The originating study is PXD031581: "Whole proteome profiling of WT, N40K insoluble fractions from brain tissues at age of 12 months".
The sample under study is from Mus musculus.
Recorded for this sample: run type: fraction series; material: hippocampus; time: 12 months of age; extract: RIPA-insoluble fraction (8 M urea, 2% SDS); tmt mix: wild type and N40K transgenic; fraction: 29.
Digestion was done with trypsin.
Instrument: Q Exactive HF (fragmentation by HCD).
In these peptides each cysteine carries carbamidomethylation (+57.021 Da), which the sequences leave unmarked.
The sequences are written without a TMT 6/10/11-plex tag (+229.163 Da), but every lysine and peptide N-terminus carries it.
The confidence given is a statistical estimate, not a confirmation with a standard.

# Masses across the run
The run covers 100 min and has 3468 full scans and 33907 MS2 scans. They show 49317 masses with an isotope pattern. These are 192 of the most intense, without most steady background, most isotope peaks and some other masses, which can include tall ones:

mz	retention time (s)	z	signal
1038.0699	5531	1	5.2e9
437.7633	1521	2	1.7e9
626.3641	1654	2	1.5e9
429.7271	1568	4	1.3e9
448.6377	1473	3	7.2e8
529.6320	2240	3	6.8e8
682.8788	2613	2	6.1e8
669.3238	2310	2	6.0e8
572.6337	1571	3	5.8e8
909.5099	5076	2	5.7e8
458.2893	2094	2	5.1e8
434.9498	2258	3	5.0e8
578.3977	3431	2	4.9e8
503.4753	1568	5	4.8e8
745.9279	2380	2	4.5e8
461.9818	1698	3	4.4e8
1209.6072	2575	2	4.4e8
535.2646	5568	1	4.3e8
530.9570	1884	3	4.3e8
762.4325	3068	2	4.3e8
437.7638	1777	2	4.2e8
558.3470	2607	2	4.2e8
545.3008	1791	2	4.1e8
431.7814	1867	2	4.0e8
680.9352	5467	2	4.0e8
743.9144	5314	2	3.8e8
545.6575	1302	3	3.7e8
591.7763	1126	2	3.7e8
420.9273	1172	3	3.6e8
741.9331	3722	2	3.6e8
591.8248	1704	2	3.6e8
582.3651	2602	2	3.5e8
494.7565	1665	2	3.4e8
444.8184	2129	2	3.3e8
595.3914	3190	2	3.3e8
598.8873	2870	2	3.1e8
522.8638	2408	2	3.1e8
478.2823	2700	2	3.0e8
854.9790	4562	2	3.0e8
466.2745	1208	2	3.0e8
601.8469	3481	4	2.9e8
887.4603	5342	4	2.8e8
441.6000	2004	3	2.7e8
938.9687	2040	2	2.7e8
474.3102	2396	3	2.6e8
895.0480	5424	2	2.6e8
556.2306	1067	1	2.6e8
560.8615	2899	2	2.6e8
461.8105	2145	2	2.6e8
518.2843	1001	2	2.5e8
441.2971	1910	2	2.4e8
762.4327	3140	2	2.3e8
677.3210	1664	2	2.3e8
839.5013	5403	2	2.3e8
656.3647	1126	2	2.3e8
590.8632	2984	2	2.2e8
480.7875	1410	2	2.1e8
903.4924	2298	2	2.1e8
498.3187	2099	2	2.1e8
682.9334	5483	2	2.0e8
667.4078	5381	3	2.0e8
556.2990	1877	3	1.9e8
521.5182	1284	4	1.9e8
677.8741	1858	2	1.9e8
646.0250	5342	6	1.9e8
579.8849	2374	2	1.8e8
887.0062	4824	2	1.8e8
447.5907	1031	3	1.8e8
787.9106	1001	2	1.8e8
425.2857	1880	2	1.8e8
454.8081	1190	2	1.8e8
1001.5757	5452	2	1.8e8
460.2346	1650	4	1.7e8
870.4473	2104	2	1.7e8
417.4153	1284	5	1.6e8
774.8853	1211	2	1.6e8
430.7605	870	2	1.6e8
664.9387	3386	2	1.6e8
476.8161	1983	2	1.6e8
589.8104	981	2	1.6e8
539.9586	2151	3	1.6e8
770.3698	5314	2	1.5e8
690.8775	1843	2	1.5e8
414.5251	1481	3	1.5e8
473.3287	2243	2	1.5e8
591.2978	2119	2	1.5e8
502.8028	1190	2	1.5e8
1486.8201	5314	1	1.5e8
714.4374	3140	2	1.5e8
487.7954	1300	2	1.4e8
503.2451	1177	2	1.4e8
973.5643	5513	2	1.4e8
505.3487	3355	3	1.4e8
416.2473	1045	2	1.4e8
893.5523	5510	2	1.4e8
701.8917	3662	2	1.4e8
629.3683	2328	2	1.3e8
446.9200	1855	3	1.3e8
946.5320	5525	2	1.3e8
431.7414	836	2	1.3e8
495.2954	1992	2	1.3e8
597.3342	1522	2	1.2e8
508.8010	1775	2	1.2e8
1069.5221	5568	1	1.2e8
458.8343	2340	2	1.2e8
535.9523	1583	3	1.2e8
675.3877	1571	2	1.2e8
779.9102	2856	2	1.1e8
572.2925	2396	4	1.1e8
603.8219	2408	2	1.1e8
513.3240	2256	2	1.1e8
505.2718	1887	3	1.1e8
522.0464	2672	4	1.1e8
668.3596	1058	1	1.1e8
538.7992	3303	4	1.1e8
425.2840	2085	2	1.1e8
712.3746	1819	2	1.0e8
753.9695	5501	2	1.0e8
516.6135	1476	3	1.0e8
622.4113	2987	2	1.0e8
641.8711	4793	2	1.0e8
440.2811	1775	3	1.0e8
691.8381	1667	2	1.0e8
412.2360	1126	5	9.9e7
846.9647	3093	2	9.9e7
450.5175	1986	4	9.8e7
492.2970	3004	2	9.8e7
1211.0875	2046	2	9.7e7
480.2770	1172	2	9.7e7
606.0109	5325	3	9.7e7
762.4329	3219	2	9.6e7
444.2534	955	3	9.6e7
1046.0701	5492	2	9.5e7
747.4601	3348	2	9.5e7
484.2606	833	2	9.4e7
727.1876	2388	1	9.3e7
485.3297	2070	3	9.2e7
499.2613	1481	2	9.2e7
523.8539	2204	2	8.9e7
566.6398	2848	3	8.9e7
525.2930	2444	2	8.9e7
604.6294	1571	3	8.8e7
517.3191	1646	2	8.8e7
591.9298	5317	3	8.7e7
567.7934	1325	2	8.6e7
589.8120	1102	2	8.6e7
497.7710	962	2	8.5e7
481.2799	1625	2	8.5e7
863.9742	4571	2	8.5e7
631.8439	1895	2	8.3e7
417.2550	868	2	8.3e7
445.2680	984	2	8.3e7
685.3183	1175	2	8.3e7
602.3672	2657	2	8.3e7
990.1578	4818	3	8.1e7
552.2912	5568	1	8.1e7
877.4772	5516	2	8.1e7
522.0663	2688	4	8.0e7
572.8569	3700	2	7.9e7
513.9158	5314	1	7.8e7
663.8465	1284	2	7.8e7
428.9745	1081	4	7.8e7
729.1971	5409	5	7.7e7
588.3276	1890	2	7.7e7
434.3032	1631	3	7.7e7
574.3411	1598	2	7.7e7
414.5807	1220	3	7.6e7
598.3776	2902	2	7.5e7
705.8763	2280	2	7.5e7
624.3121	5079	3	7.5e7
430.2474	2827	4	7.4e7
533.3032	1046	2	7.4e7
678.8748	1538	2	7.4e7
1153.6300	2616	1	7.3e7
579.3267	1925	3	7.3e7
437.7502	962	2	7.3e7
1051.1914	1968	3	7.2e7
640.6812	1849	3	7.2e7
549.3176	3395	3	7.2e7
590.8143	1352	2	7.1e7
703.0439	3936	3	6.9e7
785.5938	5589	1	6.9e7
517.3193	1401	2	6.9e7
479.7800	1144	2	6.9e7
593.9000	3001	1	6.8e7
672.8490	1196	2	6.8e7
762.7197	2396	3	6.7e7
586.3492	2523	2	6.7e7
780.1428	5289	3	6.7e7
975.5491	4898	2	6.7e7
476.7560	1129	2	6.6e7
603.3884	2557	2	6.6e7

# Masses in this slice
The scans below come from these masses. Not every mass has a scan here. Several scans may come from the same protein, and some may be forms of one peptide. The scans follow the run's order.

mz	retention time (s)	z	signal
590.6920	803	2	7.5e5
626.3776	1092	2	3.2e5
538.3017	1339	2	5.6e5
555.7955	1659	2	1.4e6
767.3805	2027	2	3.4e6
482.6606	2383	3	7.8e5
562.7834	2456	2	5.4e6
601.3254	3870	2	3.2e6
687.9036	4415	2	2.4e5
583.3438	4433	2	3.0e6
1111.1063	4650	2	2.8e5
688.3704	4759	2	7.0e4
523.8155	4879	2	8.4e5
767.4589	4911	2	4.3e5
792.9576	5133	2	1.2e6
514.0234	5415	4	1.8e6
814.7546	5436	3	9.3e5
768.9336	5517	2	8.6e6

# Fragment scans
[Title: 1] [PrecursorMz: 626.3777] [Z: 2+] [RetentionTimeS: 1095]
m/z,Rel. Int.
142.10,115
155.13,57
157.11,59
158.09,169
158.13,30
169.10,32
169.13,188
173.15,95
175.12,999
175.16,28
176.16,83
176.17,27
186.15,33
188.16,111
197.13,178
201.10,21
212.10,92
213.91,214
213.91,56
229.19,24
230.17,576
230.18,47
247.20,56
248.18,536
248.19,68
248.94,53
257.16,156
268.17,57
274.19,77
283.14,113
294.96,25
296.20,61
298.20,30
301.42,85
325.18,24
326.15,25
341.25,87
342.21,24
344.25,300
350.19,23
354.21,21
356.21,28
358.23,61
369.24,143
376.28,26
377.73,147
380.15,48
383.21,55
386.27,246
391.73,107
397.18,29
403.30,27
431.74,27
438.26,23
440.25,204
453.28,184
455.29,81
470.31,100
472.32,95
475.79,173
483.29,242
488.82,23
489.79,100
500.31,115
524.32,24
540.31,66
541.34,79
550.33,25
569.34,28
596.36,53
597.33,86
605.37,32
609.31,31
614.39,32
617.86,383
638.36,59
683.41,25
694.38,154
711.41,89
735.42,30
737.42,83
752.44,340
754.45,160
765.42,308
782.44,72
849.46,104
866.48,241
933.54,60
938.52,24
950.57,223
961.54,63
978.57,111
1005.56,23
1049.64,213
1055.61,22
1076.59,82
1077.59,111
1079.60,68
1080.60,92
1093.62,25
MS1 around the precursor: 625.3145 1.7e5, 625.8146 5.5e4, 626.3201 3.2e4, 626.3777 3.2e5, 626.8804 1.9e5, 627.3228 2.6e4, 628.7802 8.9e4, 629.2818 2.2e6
Leading candidate: RNPNAPVVR
Certainty: confident, 99%
Source protein: Pleckstrin homology domain containing, family A member 5 (Plekha5, E9Q6H8)
Fragment assignments: 157.11 [y1-H2O]; 158.09 [y1-NH3]; 169.10 [internal AP]; 169.13 [internal PV-CO]; 175.12 [y1]; 197.13 [internal PV]; 212.10 [internal NP]; 230.17 [tag ion]; 257.16 [y2-NH3]; 268.17 [internal APV]; 274.19 [y2]; 283.14 [internal PNA]; 296.20 [internal PVV]; 326.15 [internal NPN]; 356.21 [b4 2+]; 383.21 [b5-NH3 2+]; 386.27 [b1]; 391.73 [b5 2+]; 397.18 [internal NPNA]; 431.74 [b6-NH3 2+]; 440.25 [b6 2+]; 453.28 [y4-NH3]; 470.31 [y4]; 472.32 [a2]; 483.29 [b2-NH3]; 489.79 [b7 2+]; 500.31 [b2]; 524.32 [y5-NH3]; 541.34 [y5]; 617.86 [parent-NH3 2+]; 638.36 [y6-NH3]; 683.41 [a4]; 694.38 [b4-NH3]; 711.41 [b4]; 735.42 [y7-NH3]; 752.44 [y7]; 754.45 [a5]; 765.42 [b5-NH3]; 782.44 [b5]; 849.46 [y8-NH3]; 866.48 [y8]; 950.57 [a7]; 961.54 [b7-NH3]; 978.57 [b7]

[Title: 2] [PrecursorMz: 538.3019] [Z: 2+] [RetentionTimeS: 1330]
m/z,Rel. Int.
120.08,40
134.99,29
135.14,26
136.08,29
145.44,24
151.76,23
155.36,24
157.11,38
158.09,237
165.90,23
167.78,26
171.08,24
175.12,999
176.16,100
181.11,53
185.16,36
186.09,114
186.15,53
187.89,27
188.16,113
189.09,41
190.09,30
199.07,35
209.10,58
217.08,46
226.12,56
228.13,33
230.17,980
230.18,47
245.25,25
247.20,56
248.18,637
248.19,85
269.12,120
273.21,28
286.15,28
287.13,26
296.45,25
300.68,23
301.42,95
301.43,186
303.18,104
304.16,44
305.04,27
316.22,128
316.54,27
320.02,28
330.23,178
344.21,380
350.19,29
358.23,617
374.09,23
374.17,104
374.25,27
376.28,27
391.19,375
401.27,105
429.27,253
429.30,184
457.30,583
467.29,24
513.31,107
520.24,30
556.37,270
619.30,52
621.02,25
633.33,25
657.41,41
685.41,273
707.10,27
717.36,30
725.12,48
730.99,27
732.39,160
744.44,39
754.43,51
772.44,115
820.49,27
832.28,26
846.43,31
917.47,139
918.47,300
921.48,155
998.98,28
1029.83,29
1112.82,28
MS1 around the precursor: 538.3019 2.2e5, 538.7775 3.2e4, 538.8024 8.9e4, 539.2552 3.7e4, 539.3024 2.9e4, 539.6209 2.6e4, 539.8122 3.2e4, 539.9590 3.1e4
Leading candidate: NLVESER
Certainty: confident, 99%
Source protein: Teneurin-3 (Tenm3, Q9WTS6)
Fragment assignments: 157.11 [y1-H2O]; 158.09 [y1-NH3]; 175.12 [y1]; 189.09 [internal ES-CO]; 199.07 [internal ES-H2O]; 217.08 [internal ES]; 230.17 [tag ion]; 286.15 [y2-H2O]; 287.13 [y2-NH3]; 304.16 [y2]; 316.22 [a1]; 344.21 [b1]; 374.17 [y3-NH3]; 391.19 [y3]; 429.30 [a2]; 457.30 [b2]; 520.24 [y4]; 556.37 [b3]; 619.30 [y5]; 657.41 [a4]; 685.41 [b4]; 732.39 [y6]; 744.44 [a5]; 754.43 [b5-H2O]; 772.44 [b5]

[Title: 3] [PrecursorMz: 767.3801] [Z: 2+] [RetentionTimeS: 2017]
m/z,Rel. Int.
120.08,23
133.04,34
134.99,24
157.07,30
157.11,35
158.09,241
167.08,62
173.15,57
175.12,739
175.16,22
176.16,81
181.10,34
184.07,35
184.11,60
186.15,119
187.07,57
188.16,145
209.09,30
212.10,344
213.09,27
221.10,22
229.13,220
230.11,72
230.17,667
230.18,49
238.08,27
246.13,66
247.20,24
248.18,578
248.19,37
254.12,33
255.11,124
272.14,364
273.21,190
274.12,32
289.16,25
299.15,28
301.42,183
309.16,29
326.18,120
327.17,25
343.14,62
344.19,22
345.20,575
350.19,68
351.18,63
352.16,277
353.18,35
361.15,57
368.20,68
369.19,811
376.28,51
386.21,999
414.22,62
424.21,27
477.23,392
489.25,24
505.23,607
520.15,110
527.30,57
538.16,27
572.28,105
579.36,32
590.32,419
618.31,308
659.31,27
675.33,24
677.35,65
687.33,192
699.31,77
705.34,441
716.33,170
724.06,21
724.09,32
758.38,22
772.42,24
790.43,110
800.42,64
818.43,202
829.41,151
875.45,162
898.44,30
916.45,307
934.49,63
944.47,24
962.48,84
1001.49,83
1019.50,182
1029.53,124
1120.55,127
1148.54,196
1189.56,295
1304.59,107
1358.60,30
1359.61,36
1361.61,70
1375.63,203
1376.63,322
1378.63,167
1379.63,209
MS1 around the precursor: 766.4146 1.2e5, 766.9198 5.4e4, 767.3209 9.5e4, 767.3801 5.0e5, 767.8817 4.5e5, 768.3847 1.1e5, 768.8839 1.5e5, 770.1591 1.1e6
Leading candidate: DCISLGSGEPNR
Certainty: confident, 99%
Source protein: Dedicator of cytokinesis protein 3 (Dock3, Q8CIQ7)
Fragment assignments: 133.04 [imm(C(cam))]; 157.11 [y1-H2O]; 158.09 [y1-NH3]; 175.12 [y1]; 184.11 [internal PN-CO]; 187.07 [internal GE]; 212.10 [internal PN]; 230.17 [tag ion]; 246.13 [internal CI-CO]; 272.14 [y2-NH3]; 274.12 [internal CI]; 289.16 [y2]; 343.14 [internal CIS-H2O]; 345.20 [b1]; 361.15 [internal CIS]; 368.20 [y3-H2O]; 369.19 [y3-NH3]; 386.21 [y3]; 477.23 [a2]; 505.23 [b2]; 572.28 [y5]; 590.32 [a3]; 618.31 [b3]; 659.31 [y6]; 677.35 [a4]; 687.33 [b4-H2O]; 699.31 [y7-NH3]; 705.34 [b4]; 716.33 [y7]; 758.38 [parent-H2O 2+]; 790.43 [a5]; 800.42 [b5-H2O]; 818.43 [b5]; 829.41 [y8]; 875.45 [b6]; 898.44 [y9-H2O]; 916.45 [y9]; 934.49 [a7]; 944.47 [b7-H2O]; 962.48 [b7]; 1001.49 [b8-H2O]; 1019.50 [b8]; 1029.53 [y10]; 1120.55 [a9]; 1148.54 [b9]; 1189.56 [y11]

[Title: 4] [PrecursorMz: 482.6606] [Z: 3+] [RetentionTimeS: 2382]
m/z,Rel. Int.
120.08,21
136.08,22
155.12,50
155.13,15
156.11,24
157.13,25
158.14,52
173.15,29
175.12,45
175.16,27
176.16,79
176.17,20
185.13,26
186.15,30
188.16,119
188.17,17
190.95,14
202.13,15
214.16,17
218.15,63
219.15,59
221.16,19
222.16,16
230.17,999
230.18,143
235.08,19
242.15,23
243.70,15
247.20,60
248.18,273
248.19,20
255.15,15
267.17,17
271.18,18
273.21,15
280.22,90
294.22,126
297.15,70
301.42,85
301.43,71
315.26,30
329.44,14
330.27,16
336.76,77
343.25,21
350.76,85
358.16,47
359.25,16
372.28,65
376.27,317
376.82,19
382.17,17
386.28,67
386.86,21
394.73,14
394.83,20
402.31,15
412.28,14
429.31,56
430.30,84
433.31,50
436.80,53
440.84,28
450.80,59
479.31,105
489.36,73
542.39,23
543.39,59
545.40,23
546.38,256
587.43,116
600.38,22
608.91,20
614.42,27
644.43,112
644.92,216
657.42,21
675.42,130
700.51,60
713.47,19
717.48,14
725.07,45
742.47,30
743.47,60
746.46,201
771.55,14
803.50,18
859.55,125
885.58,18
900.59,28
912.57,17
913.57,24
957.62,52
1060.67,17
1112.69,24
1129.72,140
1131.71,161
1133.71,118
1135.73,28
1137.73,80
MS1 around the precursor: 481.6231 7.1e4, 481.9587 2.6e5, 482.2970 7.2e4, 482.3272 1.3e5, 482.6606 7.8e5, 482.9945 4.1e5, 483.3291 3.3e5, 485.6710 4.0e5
Leading candidate: KLAEAVK
Certainty: likely, 80%
Runners-up: KIAEAVK (unlikely, 10%)
Leucine and isoleucine cannot be told apart here.
Source protein: Nitric oxide synthase 1 (Nos1, Q9Z0J4) (or a close relative)
Fragment assignments for the leading candidate: 230.17 [tag ion]; 294.22 [b1 2+]; 350.76 [b2 2+]; 359.25 [y1-NH3]; 376.27 [y1]; 386.28 [b3 2+]; 450.80 [b4 2+]; 546.38 [y3]; 587.43 [b1]; 657.42 [y4-H2O]; 675.42 [y4]; 700.51 [b2]; 746.46 [y5]; 771.55 [b3]; 859.55 [y6]; 900.59 [b4]

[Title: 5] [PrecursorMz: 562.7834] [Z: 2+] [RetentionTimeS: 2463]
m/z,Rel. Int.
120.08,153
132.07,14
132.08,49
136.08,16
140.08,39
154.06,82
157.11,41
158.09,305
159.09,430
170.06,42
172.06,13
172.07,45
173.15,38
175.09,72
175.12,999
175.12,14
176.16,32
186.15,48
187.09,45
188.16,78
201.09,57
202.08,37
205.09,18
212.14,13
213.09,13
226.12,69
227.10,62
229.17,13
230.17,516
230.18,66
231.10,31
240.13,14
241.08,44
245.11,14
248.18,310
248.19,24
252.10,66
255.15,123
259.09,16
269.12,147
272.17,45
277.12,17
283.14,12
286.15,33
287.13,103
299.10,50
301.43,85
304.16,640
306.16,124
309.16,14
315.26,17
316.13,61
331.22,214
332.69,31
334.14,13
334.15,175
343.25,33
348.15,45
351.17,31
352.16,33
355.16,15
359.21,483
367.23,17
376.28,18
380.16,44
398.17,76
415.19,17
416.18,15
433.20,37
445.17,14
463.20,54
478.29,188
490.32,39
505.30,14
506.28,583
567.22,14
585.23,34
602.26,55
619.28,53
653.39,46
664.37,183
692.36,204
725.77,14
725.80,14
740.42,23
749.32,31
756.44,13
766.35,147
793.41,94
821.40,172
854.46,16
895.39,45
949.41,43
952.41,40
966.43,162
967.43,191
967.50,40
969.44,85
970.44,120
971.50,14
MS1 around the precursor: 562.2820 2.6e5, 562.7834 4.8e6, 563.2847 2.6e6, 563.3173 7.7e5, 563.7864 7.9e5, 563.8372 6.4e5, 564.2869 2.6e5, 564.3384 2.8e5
Leading candidate: EFEMSPR
Certainty: probable, 95%
Source protein: FYVE, RhoGEF and PH domain-containing protein 6 (Fgd6, Q69ZL1)
Fragment assignments: 120.08 [imm(F)]; 157.11 [y1-H2O]; 158.09 [y1-NH3]; 175.12 [y1]; 230.17 [tag ion]; 255.15 [y2-NH3]; 272.17 [y2]; 316.13 [internal MSP]; 331.22 [a1]; 359.21 [b1]; 445.17 [internal EMSP]; 478.29 [a2]; 506.28 [b2]; 602.26 [y5-NH3]; 619.28 [y5]; 749.32 [y6-NH3]

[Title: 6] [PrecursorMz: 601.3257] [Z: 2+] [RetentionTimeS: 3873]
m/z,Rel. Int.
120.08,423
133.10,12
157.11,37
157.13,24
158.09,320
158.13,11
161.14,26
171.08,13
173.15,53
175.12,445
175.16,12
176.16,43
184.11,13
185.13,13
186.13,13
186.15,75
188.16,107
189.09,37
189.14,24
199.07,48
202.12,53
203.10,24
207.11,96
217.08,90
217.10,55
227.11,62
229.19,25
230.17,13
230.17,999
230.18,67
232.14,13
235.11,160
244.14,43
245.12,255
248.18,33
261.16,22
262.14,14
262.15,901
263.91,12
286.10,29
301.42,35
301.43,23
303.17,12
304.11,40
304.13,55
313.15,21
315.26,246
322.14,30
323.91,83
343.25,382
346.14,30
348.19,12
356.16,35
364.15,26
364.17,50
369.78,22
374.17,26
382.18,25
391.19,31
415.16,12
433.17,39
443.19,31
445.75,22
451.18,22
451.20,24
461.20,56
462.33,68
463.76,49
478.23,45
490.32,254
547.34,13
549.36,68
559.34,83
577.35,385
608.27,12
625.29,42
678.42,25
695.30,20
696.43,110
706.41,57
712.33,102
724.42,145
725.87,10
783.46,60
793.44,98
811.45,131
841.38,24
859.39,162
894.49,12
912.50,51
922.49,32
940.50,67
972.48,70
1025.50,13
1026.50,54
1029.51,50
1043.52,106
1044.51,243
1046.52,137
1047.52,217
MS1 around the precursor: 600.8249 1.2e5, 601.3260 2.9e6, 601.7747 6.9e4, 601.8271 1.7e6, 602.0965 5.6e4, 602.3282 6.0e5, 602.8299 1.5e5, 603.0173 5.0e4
Leading candidate: LFSFSESR
Certainty: confident, 99%
Source protein: Dedicator of cytokinesis protein 3 (Dock3, Q8CIQ7)
Fragment assignments: 120.08 [imm(F)]; 157.11 [y1-H2O]; 158.09 [y1-NH3]; 175.12 [y1]; 189.09 [internal SE-CO]; 199.07 [internal SE-H2O]; 207.11 [internal FS-CO]; 217.08 [internal SE]; 217.10 [internal FS-H2O]; 230.17 [tag ion]; 235.11 [internal FS]; 244.14 [y2-H2O]; 245.12 [y2-NH3]; 262.15 [y2]; 286.10 [internal SES-H2O]; 304.11 [internal SES]; 304.13 [internal SFS-H2O]; 313.15 [y5 2+]; 315.26 [a1]; 322.14 [internal SFS]; 343.25 [b1]; 346.14 [internal FSE-H2O]; 364.15 [internal FSE]; 364.17 [internal FSF-H2O]; 374.17 [y3-NH3]; 382.18 [internal FSF]; 391.19 [y3]; 451.18 [internal SFSE]; 461.20 [y4-NH3]; 462.33 [a2]; 478.23 [y4]; 490.32 [b2]; 549.36 [a3]; 559.34 [b3-H2O]; 577.35 [b3]; 608.27 [y5-NH3]; 625.29 [y5]; 695.30 [y6-NH3]; 696.43 [a4]; 706.41 [b4-H2O]; 712.33 [y6]; 724.42 [b4]; 783.46 [a5]; 793.44 [b5-H2O]; 811.45 [b5]; 841.38 [y7-H2O]; 859.39 [y7]; 912.50 [a6]; 922.49 [b6-H2O]; 940.50 [b6]

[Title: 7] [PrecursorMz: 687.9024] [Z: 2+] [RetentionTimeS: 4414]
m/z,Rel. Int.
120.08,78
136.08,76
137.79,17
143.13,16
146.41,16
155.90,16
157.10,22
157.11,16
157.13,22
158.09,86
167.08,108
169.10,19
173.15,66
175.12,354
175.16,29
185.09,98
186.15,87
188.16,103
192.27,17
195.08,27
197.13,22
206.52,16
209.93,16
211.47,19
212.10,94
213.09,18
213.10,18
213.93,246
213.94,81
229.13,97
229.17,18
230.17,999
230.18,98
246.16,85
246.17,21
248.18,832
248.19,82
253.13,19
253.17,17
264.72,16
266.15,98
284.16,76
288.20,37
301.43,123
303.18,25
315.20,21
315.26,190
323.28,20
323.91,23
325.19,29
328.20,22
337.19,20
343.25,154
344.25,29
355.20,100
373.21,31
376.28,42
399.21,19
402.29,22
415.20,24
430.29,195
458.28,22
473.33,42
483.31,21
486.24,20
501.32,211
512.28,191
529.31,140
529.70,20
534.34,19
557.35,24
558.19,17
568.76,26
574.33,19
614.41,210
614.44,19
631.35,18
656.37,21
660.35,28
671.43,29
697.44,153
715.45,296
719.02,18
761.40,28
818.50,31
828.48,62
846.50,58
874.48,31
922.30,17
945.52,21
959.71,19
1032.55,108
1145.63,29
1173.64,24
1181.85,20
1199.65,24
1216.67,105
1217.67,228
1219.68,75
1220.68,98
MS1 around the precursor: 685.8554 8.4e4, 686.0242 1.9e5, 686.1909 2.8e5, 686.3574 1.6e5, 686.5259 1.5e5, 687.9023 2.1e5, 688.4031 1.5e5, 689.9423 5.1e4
Leading candidate: LSAITMPSVAR
Certainty: confident, 99%
Source protein: Teneurin-3 (Tenm3, Q9WTS6)
Fragment assignments: 157.11 [y1-H2O]; 158.09 [y1-NH3]; 175.12 [y1]; 229.13 [y2-NH3]; 230.17 [tag ion]; 246.16 [y2]; 266.15 [internal PSV-H2O]; 284.16 [internal PSV]; 315.26 [a1]; 328.20 [y3-NH3]; 343.25 [b1]; 355.20 [internal PSVA]; 373.21 [internal SAIT]; 402.29 [a2]; 415.20 [internal MPSV]; 430.29 [b2]; 473.33 [a3]; 483.31 [b3-H2O]; 501.32 [b3]; 512.28 [y5-NH3]; 529.31 [y5]; 614.41 [b4]; 660.35 [y6]; 697.44 [b5-H2O]; 715.45 [b5]; 761.40 [y7]; 818.50 [a6]; 828.48 [b6-H2O]; 846.50 [b6]; 874.48 [y8]; 945.52 [y9]; 1032.55 [y10]

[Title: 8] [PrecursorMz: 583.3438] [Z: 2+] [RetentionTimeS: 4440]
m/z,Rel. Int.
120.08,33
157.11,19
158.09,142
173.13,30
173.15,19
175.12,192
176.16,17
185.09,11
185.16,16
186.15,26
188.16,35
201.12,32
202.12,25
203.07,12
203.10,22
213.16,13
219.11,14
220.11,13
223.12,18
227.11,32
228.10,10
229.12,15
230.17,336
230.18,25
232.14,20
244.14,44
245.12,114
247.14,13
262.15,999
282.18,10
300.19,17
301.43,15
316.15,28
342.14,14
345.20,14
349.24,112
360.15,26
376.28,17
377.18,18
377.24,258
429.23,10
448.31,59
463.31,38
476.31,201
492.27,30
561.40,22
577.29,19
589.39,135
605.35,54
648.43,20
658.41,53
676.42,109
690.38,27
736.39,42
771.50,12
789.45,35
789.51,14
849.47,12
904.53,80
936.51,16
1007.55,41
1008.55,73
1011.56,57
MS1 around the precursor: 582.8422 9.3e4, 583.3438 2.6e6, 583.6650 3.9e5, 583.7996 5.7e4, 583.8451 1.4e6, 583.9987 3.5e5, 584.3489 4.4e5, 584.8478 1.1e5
Leading candidate: FVLSLDSR
Certainty: confident, 99%
Source protein: Dedicator of cytokinesis protein 3 (Dock3, Q8CIQ7)
Fragment assignments: 120.08 [imm(F)]; 157.11 [y1-H2O]; 158.09 [y1-NH3]; 173.13 [internal LS-CO]; 175.12 [y1]; 185.16 [internal VL-CO]; 201.12 [internal LS]; 203.07 [internal DS]; 213.16 [internal VL]; 229.12 [internal LD]; 230.17 [tag ion]; 244.14 [y2-H2O]; 245.12 [y2-NH3]; 262.15 [y2]; 282.18 [internal VLS-H2O]; 300.19 [internal VLS]; 316.15 [internal SLD]; 349.24 [a1]; 360.15 [y3-NH3]; 377.18 [y3]; 377.24 [b1]; 429.23 [internal LSLD]; 448.31 [a2]; 476.31 [b2]; 561.40 [a3]; 577.29 [y5]; 589.39 [b3]; 648.43 [a4]; 658.41 [b4-H2O]; 676.42 [b4]; 690.38 [y6]; 771.50 [b5-H2O]; 789.45 [y7]; 789.51 [b5]; 904.53 [b6]

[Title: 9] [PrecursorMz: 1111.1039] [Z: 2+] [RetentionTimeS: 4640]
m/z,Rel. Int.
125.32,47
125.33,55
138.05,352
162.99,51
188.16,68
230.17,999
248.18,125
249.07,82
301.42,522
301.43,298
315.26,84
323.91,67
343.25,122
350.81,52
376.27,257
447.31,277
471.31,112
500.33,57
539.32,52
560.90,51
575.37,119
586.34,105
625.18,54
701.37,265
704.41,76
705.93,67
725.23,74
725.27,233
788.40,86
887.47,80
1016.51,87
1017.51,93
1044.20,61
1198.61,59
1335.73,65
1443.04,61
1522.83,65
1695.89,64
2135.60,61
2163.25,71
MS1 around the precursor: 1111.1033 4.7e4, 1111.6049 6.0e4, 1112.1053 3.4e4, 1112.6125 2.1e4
Leading candidate: LQDDSVETVTSIEQAK
Certainty: confident, 99%
Source protein: Protein farnesyltransferase subunit beta (Fntb, Q8K2I1)
Fragment assignments: 230.17 [tag ion]; 315.26 [a1]; 343.25 [b1]; 376.27 [y1]; 447.31 [y2]; 471.31 [b2]; 575.37 [y3]; 586.34 [b3]; 701.37 [b4]; 704.41 [y4]; 788.40 [b5]; 887.47 [b6]; 1016.51 [b7]; 1017.51 [b7 13C]; 1198.61 [b9-H2O]

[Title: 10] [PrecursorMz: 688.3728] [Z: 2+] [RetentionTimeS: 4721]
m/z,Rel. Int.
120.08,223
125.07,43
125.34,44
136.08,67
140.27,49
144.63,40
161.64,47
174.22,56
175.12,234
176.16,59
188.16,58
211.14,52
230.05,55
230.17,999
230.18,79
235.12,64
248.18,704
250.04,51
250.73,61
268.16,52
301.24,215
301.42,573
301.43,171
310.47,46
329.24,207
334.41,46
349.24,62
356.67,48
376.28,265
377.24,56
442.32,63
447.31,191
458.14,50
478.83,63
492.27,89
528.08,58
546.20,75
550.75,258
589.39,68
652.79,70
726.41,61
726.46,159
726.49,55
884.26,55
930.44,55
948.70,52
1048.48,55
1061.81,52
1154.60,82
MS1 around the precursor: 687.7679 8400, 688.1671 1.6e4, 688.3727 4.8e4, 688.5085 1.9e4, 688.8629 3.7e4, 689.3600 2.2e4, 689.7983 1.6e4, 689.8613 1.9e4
Leading candidate: unidentified

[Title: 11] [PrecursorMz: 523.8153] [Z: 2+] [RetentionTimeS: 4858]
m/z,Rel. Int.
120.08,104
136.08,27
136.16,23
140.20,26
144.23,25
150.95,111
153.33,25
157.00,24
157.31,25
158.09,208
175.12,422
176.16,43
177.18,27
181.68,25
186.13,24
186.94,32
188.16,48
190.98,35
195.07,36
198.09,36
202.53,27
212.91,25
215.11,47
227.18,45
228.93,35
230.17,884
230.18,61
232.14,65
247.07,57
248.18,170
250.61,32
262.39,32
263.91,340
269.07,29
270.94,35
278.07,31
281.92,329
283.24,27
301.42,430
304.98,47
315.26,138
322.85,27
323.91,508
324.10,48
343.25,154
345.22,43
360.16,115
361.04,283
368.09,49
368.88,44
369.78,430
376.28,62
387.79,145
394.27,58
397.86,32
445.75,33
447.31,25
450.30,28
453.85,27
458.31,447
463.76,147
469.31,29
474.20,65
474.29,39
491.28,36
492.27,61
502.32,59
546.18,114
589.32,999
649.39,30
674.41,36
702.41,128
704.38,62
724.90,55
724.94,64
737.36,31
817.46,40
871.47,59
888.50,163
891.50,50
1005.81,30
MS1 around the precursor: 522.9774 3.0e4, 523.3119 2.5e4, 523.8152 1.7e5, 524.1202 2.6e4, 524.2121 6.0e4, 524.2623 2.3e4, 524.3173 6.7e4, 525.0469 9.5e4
Leading candidate: IMDILGR
Certainty: confident, 99%
Source protein: Dedicator of cytokinesis protein 3 (Dock3, Q8CIQ7)
Fragment assignments: 158.09 [y1-NH3]; 175.12 [y1]; 215.11 [y2-NH3]; 230.17 [tag ion]; 232.14 [y2]; 315.26 [a1]; 343.25 [b1]; 345.22 [y3]; 360.16 [internal MDI]; 458.31 [y4]; 474.29 [b2]; 589.32 [b3]; 674.41 [a4]; 702.41 [b4]; 704.38 [y6]

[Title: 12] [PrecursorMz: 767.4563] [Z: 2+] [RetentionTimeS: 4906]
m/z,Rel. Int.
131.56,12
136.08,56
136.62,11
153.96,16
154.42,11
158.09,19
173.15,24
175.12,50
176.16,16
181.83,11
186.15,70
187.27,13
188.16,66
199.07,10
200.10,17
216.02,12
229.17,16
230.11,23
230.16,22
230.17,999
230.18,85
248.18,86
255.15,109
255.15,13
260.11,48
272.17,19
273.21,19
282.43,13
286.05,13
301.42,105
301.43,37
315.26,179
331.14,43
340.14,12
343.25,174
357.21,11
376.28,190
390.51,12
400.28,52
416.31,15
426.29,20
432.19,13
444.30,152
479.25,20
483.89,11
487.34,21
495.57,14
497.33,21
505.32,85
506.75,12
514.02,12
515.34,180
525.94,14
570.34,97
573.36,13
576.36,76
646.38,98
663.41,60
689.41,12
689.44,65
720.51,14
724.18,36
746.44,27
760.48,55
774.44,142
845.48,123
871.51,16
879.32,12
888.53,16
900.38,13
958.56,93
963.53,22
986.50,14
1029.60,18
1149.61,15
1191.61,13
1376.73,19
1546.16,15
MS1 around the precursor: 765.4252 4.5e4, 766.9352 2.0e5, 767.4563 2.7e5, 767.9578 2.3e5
Leading candidate: LTAMQALAEK
Certainty: confident, 99%
Source protein: Centrosomal protein of 57 kDa (Cep57, Q8CEE0)
Fragment assignments: 230.17 [tag ion]; 315.26 [a1]; 331.14 [internal AMQ]; 343.25 [b1]; 376.28 [y1]; 416.31 [a2]; 426.29 [b2-H2O]; 432.19 [internal TAMQ]; 444.30 [b2]; 487.34 [a3]; 497.33 [b3-H2O]; 505.32 [y2]; 515.34 [b3]; 576.36 [y3]; 646.38 [b4]; 689.44 [y4]; 746.44 [a5]; 760.48 [y5]; 774.44 [b5]; 845.48 [b6]; 871.51 [y6-NH3]; 888.53 [y6]; 958.56 [b7]; 1029.60 [b8]

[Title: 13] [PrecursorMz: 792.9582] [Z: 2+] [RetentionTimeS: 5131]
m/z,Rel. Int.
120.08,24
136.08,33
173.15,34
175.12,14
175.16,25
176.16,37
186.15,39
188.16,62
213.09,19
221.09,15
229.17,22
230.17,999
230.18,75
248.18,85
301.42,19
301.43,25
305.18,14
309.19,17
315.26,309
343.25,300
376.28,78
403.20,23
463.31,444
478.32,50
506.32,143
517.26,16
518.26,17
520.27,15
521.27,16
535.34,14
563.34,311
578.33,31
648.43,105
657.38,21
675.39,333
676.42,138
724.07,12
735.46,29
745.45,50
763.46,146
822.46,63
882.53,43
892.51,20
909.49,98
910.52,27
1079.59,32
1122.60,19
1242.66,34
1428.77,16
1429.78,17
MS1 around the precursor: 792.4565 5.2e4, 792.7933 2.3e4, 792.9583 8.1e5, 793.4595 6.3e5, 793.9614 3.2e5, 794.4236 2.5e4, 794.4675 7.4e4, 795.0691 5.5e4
Leading candidate: IYGISFPDSK
Certainty: confident, 99%
Source protein: Threonine--tRNA ligase 2, cytoplasmic (Tars3, Q8BLY2)
Fragment assignments: 120.08 [imm(F)]; 136.08 [imm(Y)]; 213.09 [internal PD]; 221.09 [internal YG]; 230.17 [tag ion]; 315.26 [a1]; 343.25 [b1]; 376.28 [y1]; 463.31 [y2]; 478.32 [a2]; 506.32 [b2]; 535.34 [a3]; 563.34 [b3]; 578.33 [y3]; 648.43 [a4]; 657.38 [y4-H2O]; 675.39 [y4]; 676.42 [b4]; 735.46 [a5]; 745.45 [b5-H2O]; 763.46 [b5]; 822.46 [y5]; 882.53 [a6]; 892.51 [b6-H2O]; 909.49 [y6]; 910.52 [b6]; 1079.59 [y8]; 1122.60 [b8]; 1242.66 [y9]

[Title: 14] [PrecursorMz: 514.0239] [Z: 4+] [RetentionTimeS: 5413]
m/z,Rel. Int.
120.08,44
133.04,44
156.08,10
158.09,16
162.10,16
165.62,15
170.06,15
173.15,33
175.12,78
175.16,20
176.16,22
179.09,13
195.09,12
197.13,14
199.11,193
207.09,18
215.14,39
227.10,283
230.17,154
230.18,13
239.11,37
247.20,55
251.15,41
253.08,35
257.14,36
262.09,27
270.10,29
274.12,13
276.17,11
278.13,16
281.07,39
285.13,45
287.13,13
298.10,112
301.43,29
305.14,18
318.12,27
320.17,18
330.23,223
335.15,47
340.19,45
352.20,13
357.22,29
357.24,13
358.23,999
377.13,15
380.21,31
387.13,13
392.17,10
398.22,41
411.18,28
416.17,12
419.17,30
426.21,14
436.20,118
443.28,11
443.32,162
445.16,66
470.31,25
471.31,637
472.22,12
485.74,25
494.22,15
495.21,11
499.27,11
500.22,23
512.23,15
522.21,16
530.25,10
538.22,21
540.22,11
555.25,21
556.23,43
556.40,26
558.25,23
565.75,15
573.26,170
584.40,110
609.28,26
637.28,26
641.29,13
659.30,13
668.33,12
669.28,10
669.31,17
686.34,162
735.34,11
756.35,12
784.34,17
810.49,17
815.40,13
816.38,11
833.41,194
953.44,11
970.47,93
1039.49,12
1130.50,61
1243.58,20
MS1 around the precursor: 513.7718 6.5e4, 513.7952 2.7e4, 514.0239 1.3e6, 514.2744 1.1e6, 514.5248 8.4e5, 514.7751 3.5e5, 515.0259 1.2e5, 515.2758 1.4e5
Leading candidate: QLLPEICHFLHTCR
Certainty: confident, 99%
Source protein: Neurofibromin (Nf1, Q04690)
Fragment assignments: 120.08 [imm(F)]; 133.04 [imm(C(cam))]; 158.09 [y1-NH3]; 175.12 [y1]; 199.11 [internal PE-CO]; 227.10 [internal PE]; 230.17 [tag ion]; 239.11 [internal HT]; 251.15 [internal LH]; 257.14 [internal HF-CO]; 262.09 [internal TC]; 270.10 [internal CH-CO]; 274.12 [internal IC]; 278.13 [y4-H2O 2+]; 285.13 [internal HF]; 287.13 [y4 2+]; 298.10 [internal CH]; 318.12 [y2-NH3]; 330.23 [a1]; 335.15 [y2]; 340.19 [internal LPE]; 352.20 [internal LHT]; 358.23 [b1]; 398.22 [internal HFL]; 411.18 [internal ICH]; 419.17 [y3-NH3]; 436.20 [y3]; 443.32 [a2]; 445.16 [internal CHF]; 471.31 [b2]; 485.74 [y7 2+]; 499.27 [internal FLHT]; 500.22 [internal PEIC]; 512.23 [internal LHTC]; 540.22 [internal EICH]; 555.25 [y4-H2O]; 556.23 [y4-NH3]; 556.40 [a3]; 558.25 [internal ICHF]; 565.75 [y8 2+]; 573.26 [y4]; 584.40 [b3]; 637.28 [internal PEICH]; 668.33 [y5-H2O]; 669.31 [y5-NH3]; 686.34 [y5]; 735.34 [y11 2+]; 784.34 [internal PEICHF]; 810.49 [b5]; 815.40 [y6-H2O]; 816.38 [y6-NH3]; 833.41 [y6]; 953.44 [y7-NH3]; 970.47 [y7]; 1130.50 [y8]; 1243.58 [y9]

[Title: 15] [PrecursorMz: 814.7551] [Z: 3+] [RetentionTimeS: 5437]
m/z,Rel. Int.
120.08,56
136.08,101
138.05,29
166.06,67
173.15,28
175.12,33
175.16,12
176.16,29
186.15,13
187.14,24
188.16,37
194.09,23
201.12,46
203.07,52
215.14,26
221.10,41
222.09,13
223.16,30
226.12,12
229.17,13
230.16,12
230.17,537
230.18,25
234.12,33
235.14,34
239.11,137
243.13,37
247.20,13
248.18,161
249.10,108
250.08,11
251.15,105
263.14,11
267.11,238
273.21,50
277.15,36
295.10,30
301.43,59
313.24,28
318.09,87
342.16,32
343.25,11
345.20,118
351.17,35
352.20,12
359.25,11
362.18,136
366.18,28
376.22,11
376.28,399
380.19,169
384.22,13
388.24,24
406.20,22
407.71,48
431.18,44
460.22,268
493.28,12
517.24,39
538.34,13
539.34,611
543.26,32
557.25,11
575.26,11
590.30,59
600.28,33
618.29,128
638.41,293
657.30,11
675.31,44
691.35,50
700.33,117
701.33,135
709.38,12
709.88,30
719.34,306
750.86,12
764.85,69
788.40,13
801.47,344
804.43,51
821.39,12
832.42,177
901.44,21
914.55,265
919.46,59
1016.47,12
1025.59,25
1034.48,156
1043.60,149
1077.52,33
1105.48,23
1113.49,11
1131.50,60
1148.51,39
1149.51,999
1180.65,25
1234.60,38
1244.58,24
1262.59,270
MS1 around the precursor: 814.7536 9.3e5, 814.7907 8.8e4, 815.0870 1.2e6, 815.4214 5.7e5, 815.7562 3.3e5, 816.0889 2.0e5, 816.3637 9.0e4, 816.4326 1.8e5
Leading candidate: DDGTTLSDDIHELYVYK
Certainty: confident, 99%
Source protein: Dedicator of cytokinesis protein 3 (Dock3, Q8CIQ7)
Fragment assignments: 136.08 [imm(Y)]; 187.14 [internal TL-CO]; 201.12 [internal LS]; 203.07 [internal SD]; 215.14 [internal TL]; 223.16 [internal IH-CO]; 230.17 [tag ion]; 235.14 [internal YV-CO]; 239.11 [internal HE-CO]; 243.13 [internal EL]; 249.10 [internal HE-H2O]; 251.15 [internal IH]; 263.14 [internal YV]; 267.11 [internal HE]; 277.15 [internal LY]; 318.09 [internal SDD]; 345.20 [b1]; 359.25 [y1-NH3]; 362.18 [internal IHE-H2O]; 366.18 [internal DIH]; 376.22 [internal LYV]; 376.28 [y1]; 380.19 [internal IHE]; 406.20 [internal ELY]; 431.18 [internal LSDD]; 460.22 [b2]; 493.28 [internal IHEL]; 517.24 [b3]; 539.34 [y2]; 543.26 [internal HELY]; 590.30 [a4]; 600.28 [b4-H2O]; 618.29 [b4]; 638.41 [y3]; 691.35 [a5]; 700.33 [b11 2+]; 701.33 [b5-H2O]; 719.34 [b5]; 764.85 [b12 2+]; 801.47 [y4]; 804.43 [a6]; 821.39 [b13 2+]; 832.42 [b6]; 901.44 [b7-H2O]; 914.55 [y5]; 919.46 [b7]; 1016.47 [b8-H2O]; 1025.59 [y6-H2O]; 1034.48 [b8]; 1043.60 [y6]; 1131.50 [b9-H2O]; 1149.51 [b9]; 1180.65 [y7]; 1234.60 [a10]; 1244.58 [b10-H2O]; 1262.59 [b10]

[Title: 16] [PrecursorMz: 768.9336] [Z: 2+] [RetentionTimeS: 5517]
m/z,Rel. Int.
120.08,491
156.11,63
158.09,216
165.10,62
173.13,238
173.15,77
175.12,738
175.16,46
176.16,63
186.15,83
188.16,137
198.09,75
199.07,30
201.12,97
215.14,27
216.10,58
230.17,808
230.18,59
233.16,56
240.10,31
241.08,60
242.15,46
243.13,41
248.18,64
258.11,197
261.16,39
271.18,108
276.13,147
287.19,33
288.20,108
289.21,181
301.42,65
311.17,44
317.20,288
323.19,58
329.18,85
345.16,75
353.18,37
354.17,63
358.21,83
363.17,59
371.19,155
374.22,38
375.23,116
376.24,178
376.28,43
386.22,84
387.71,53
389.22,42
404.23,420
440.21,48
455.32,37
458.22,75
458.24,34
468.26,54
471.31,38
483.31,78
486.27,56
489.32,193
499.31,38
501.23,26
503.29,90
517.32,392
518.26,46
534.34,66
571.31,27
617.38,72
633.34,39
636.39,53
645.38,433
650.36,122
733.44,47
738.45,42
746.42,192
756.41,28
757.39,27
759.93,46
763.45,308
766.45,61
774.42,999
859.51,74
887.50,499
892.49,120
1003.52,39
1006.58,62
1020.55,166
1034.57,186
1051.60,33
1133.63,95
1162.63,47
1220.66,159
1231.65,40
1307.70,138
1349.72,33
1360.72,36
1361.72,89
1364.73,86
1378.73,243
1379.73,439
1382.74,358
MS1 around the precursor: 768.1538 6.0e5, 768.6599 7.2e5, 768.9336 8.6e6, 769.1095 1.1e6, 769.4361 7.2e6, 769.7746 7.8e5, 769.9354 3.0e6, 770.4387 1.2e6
Leading candidate: SSIQELFQSIR
Certainty: confident, 99%
Source protein: Dedicator of cytokinesis protein 3 (Dock3, Q8CIQ7)
Fragment assignments: 120.08 [imm(F)]; 158.09 [y1-NH3]; 173.13 [internal SI-CO]; 175.12 [y1]; 198.09 [internal QS-H2O]; 201.12 [internal SI]; 215.14 [internal EL-CO]; 216.10 [internal QS]; 230.17 [tag ion]; 233.16 [internal LF-CO]; 240.10 [internal QE-H2O]; 242.15 [internal IQ]; 243.13 [internal EL]; 258.11 [internal QE]; 261.16 [internal LF]; 271.18 [y2-NH3]; 276.13 [internal FQ]; 288.20 [y2]; 289.21 [a1]; 311.17 [internal SIQ-H2O]; 317.20 [b1]; 329.18 [internal SIQ]; 345.16 [internal FQS-H2O]; 353.18 [internal IQE-H2O]; 358.21 [y3-NH3]; 363.17 [internal FQS]; 371.19 [internal IQE]; 375.23 [y3]; 376.24 [a2]; 386.22 [b2-H2O]; 389.22 [internal LFQ]; 404.23 [b2]; 458.22 [internal SIQE]; 486.27 [y4-NH3]; 489.32 [a3]; 499.31 [b3-H2O]; 503.29 [y4]; 517.32 [b3]; 518.26 [internal QELF]; 617.38 [a4]; 633.34 [y5-NH3]; 645.38 [b4]; 650.36 [y5]; 746.42 [y6-NH3]; 756.41 [b5-H2O]; 757.39 [b5-NH3]; 759.93 [parent-H2O 2+]; 763.45 [y6]; 774.42 [b5]; 859.51 [a6]; 887.50 [b6]; 892.49 [y7]; 1003.52 [y8-NH3]; 1006.58 [a7]; 1020.55 [y8]; 1034.57 [b7]; 1133.63 [y9]; 1162.63 [b8]; 1220.66 [y10]; 1231.65 [b9-H2O]
Looks chimeric with: GPVPWHTINLDLPPYK/3 at m/z 769.11, with 376.28 [y1]; 483.31 [b3]; 636.39 [y3]; 733.44 [y4]; 766.45 [b5]

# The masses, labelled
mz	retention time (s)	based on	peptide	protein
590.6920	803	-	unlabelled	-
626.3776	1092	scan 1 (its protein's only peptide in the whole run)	RNPNAPVVR	Plekha5 (rests on one peptide)
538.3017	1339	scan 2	NLVESER	Tenm3
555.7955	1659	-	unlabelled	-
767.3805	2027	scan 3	DCISLGSGEPNR	Dock3
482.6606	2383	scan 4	KLAEAVK (I or L uncertain)	Nos1 (or a close relative)
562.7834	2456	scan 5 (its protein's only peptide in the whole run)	EFEMSPR	Fgd6 (rests on one peptide)
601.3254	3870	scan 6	LFSFSESR	Dock3
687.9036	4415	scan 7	LSAITMPSVAR	Tenm3
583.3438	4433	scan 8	FVLSLDSR	Dock3
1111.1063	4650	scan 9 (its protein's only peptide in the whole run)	LQDDSVETVTSIEQAK	Fntb (rests on one peptide)
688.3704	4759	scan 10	unlabelled	-
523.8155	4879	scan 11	IMDILGR	Dock3
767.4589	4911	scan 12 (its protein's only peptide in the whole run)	LTAMQALAEK	Cep57 (rests on one peptide)
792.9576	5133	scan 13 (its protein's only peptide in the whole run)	IYGISFPDSK	Tars3 (rests on one peptide)
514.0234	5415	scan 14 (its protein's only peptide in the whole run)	QLLPEICHFLHTCR	Nf1 (rests on one peptide)
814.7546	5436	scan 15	DDGTTLSDDIHELYVYK	Dock3
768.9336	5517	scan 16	SSIQELFQSIR	Dock3

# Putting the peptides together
- Scans 2 and 7: 2 peptides of Teneurin-3 (Tenm3, Q9WTS6). These scans cover residues 461-467 and 1905-1915 of its 2715 residues.
- Scans 3, 6, 8, 11, 15 and 16: 6 peptides of Dedicator of cytokinesis protein 3 (Dock3, Q8CIQ7). These scans cover residues 460-471, 533-549, 621-627, 757-775 and 844-851 of its 2027 residues.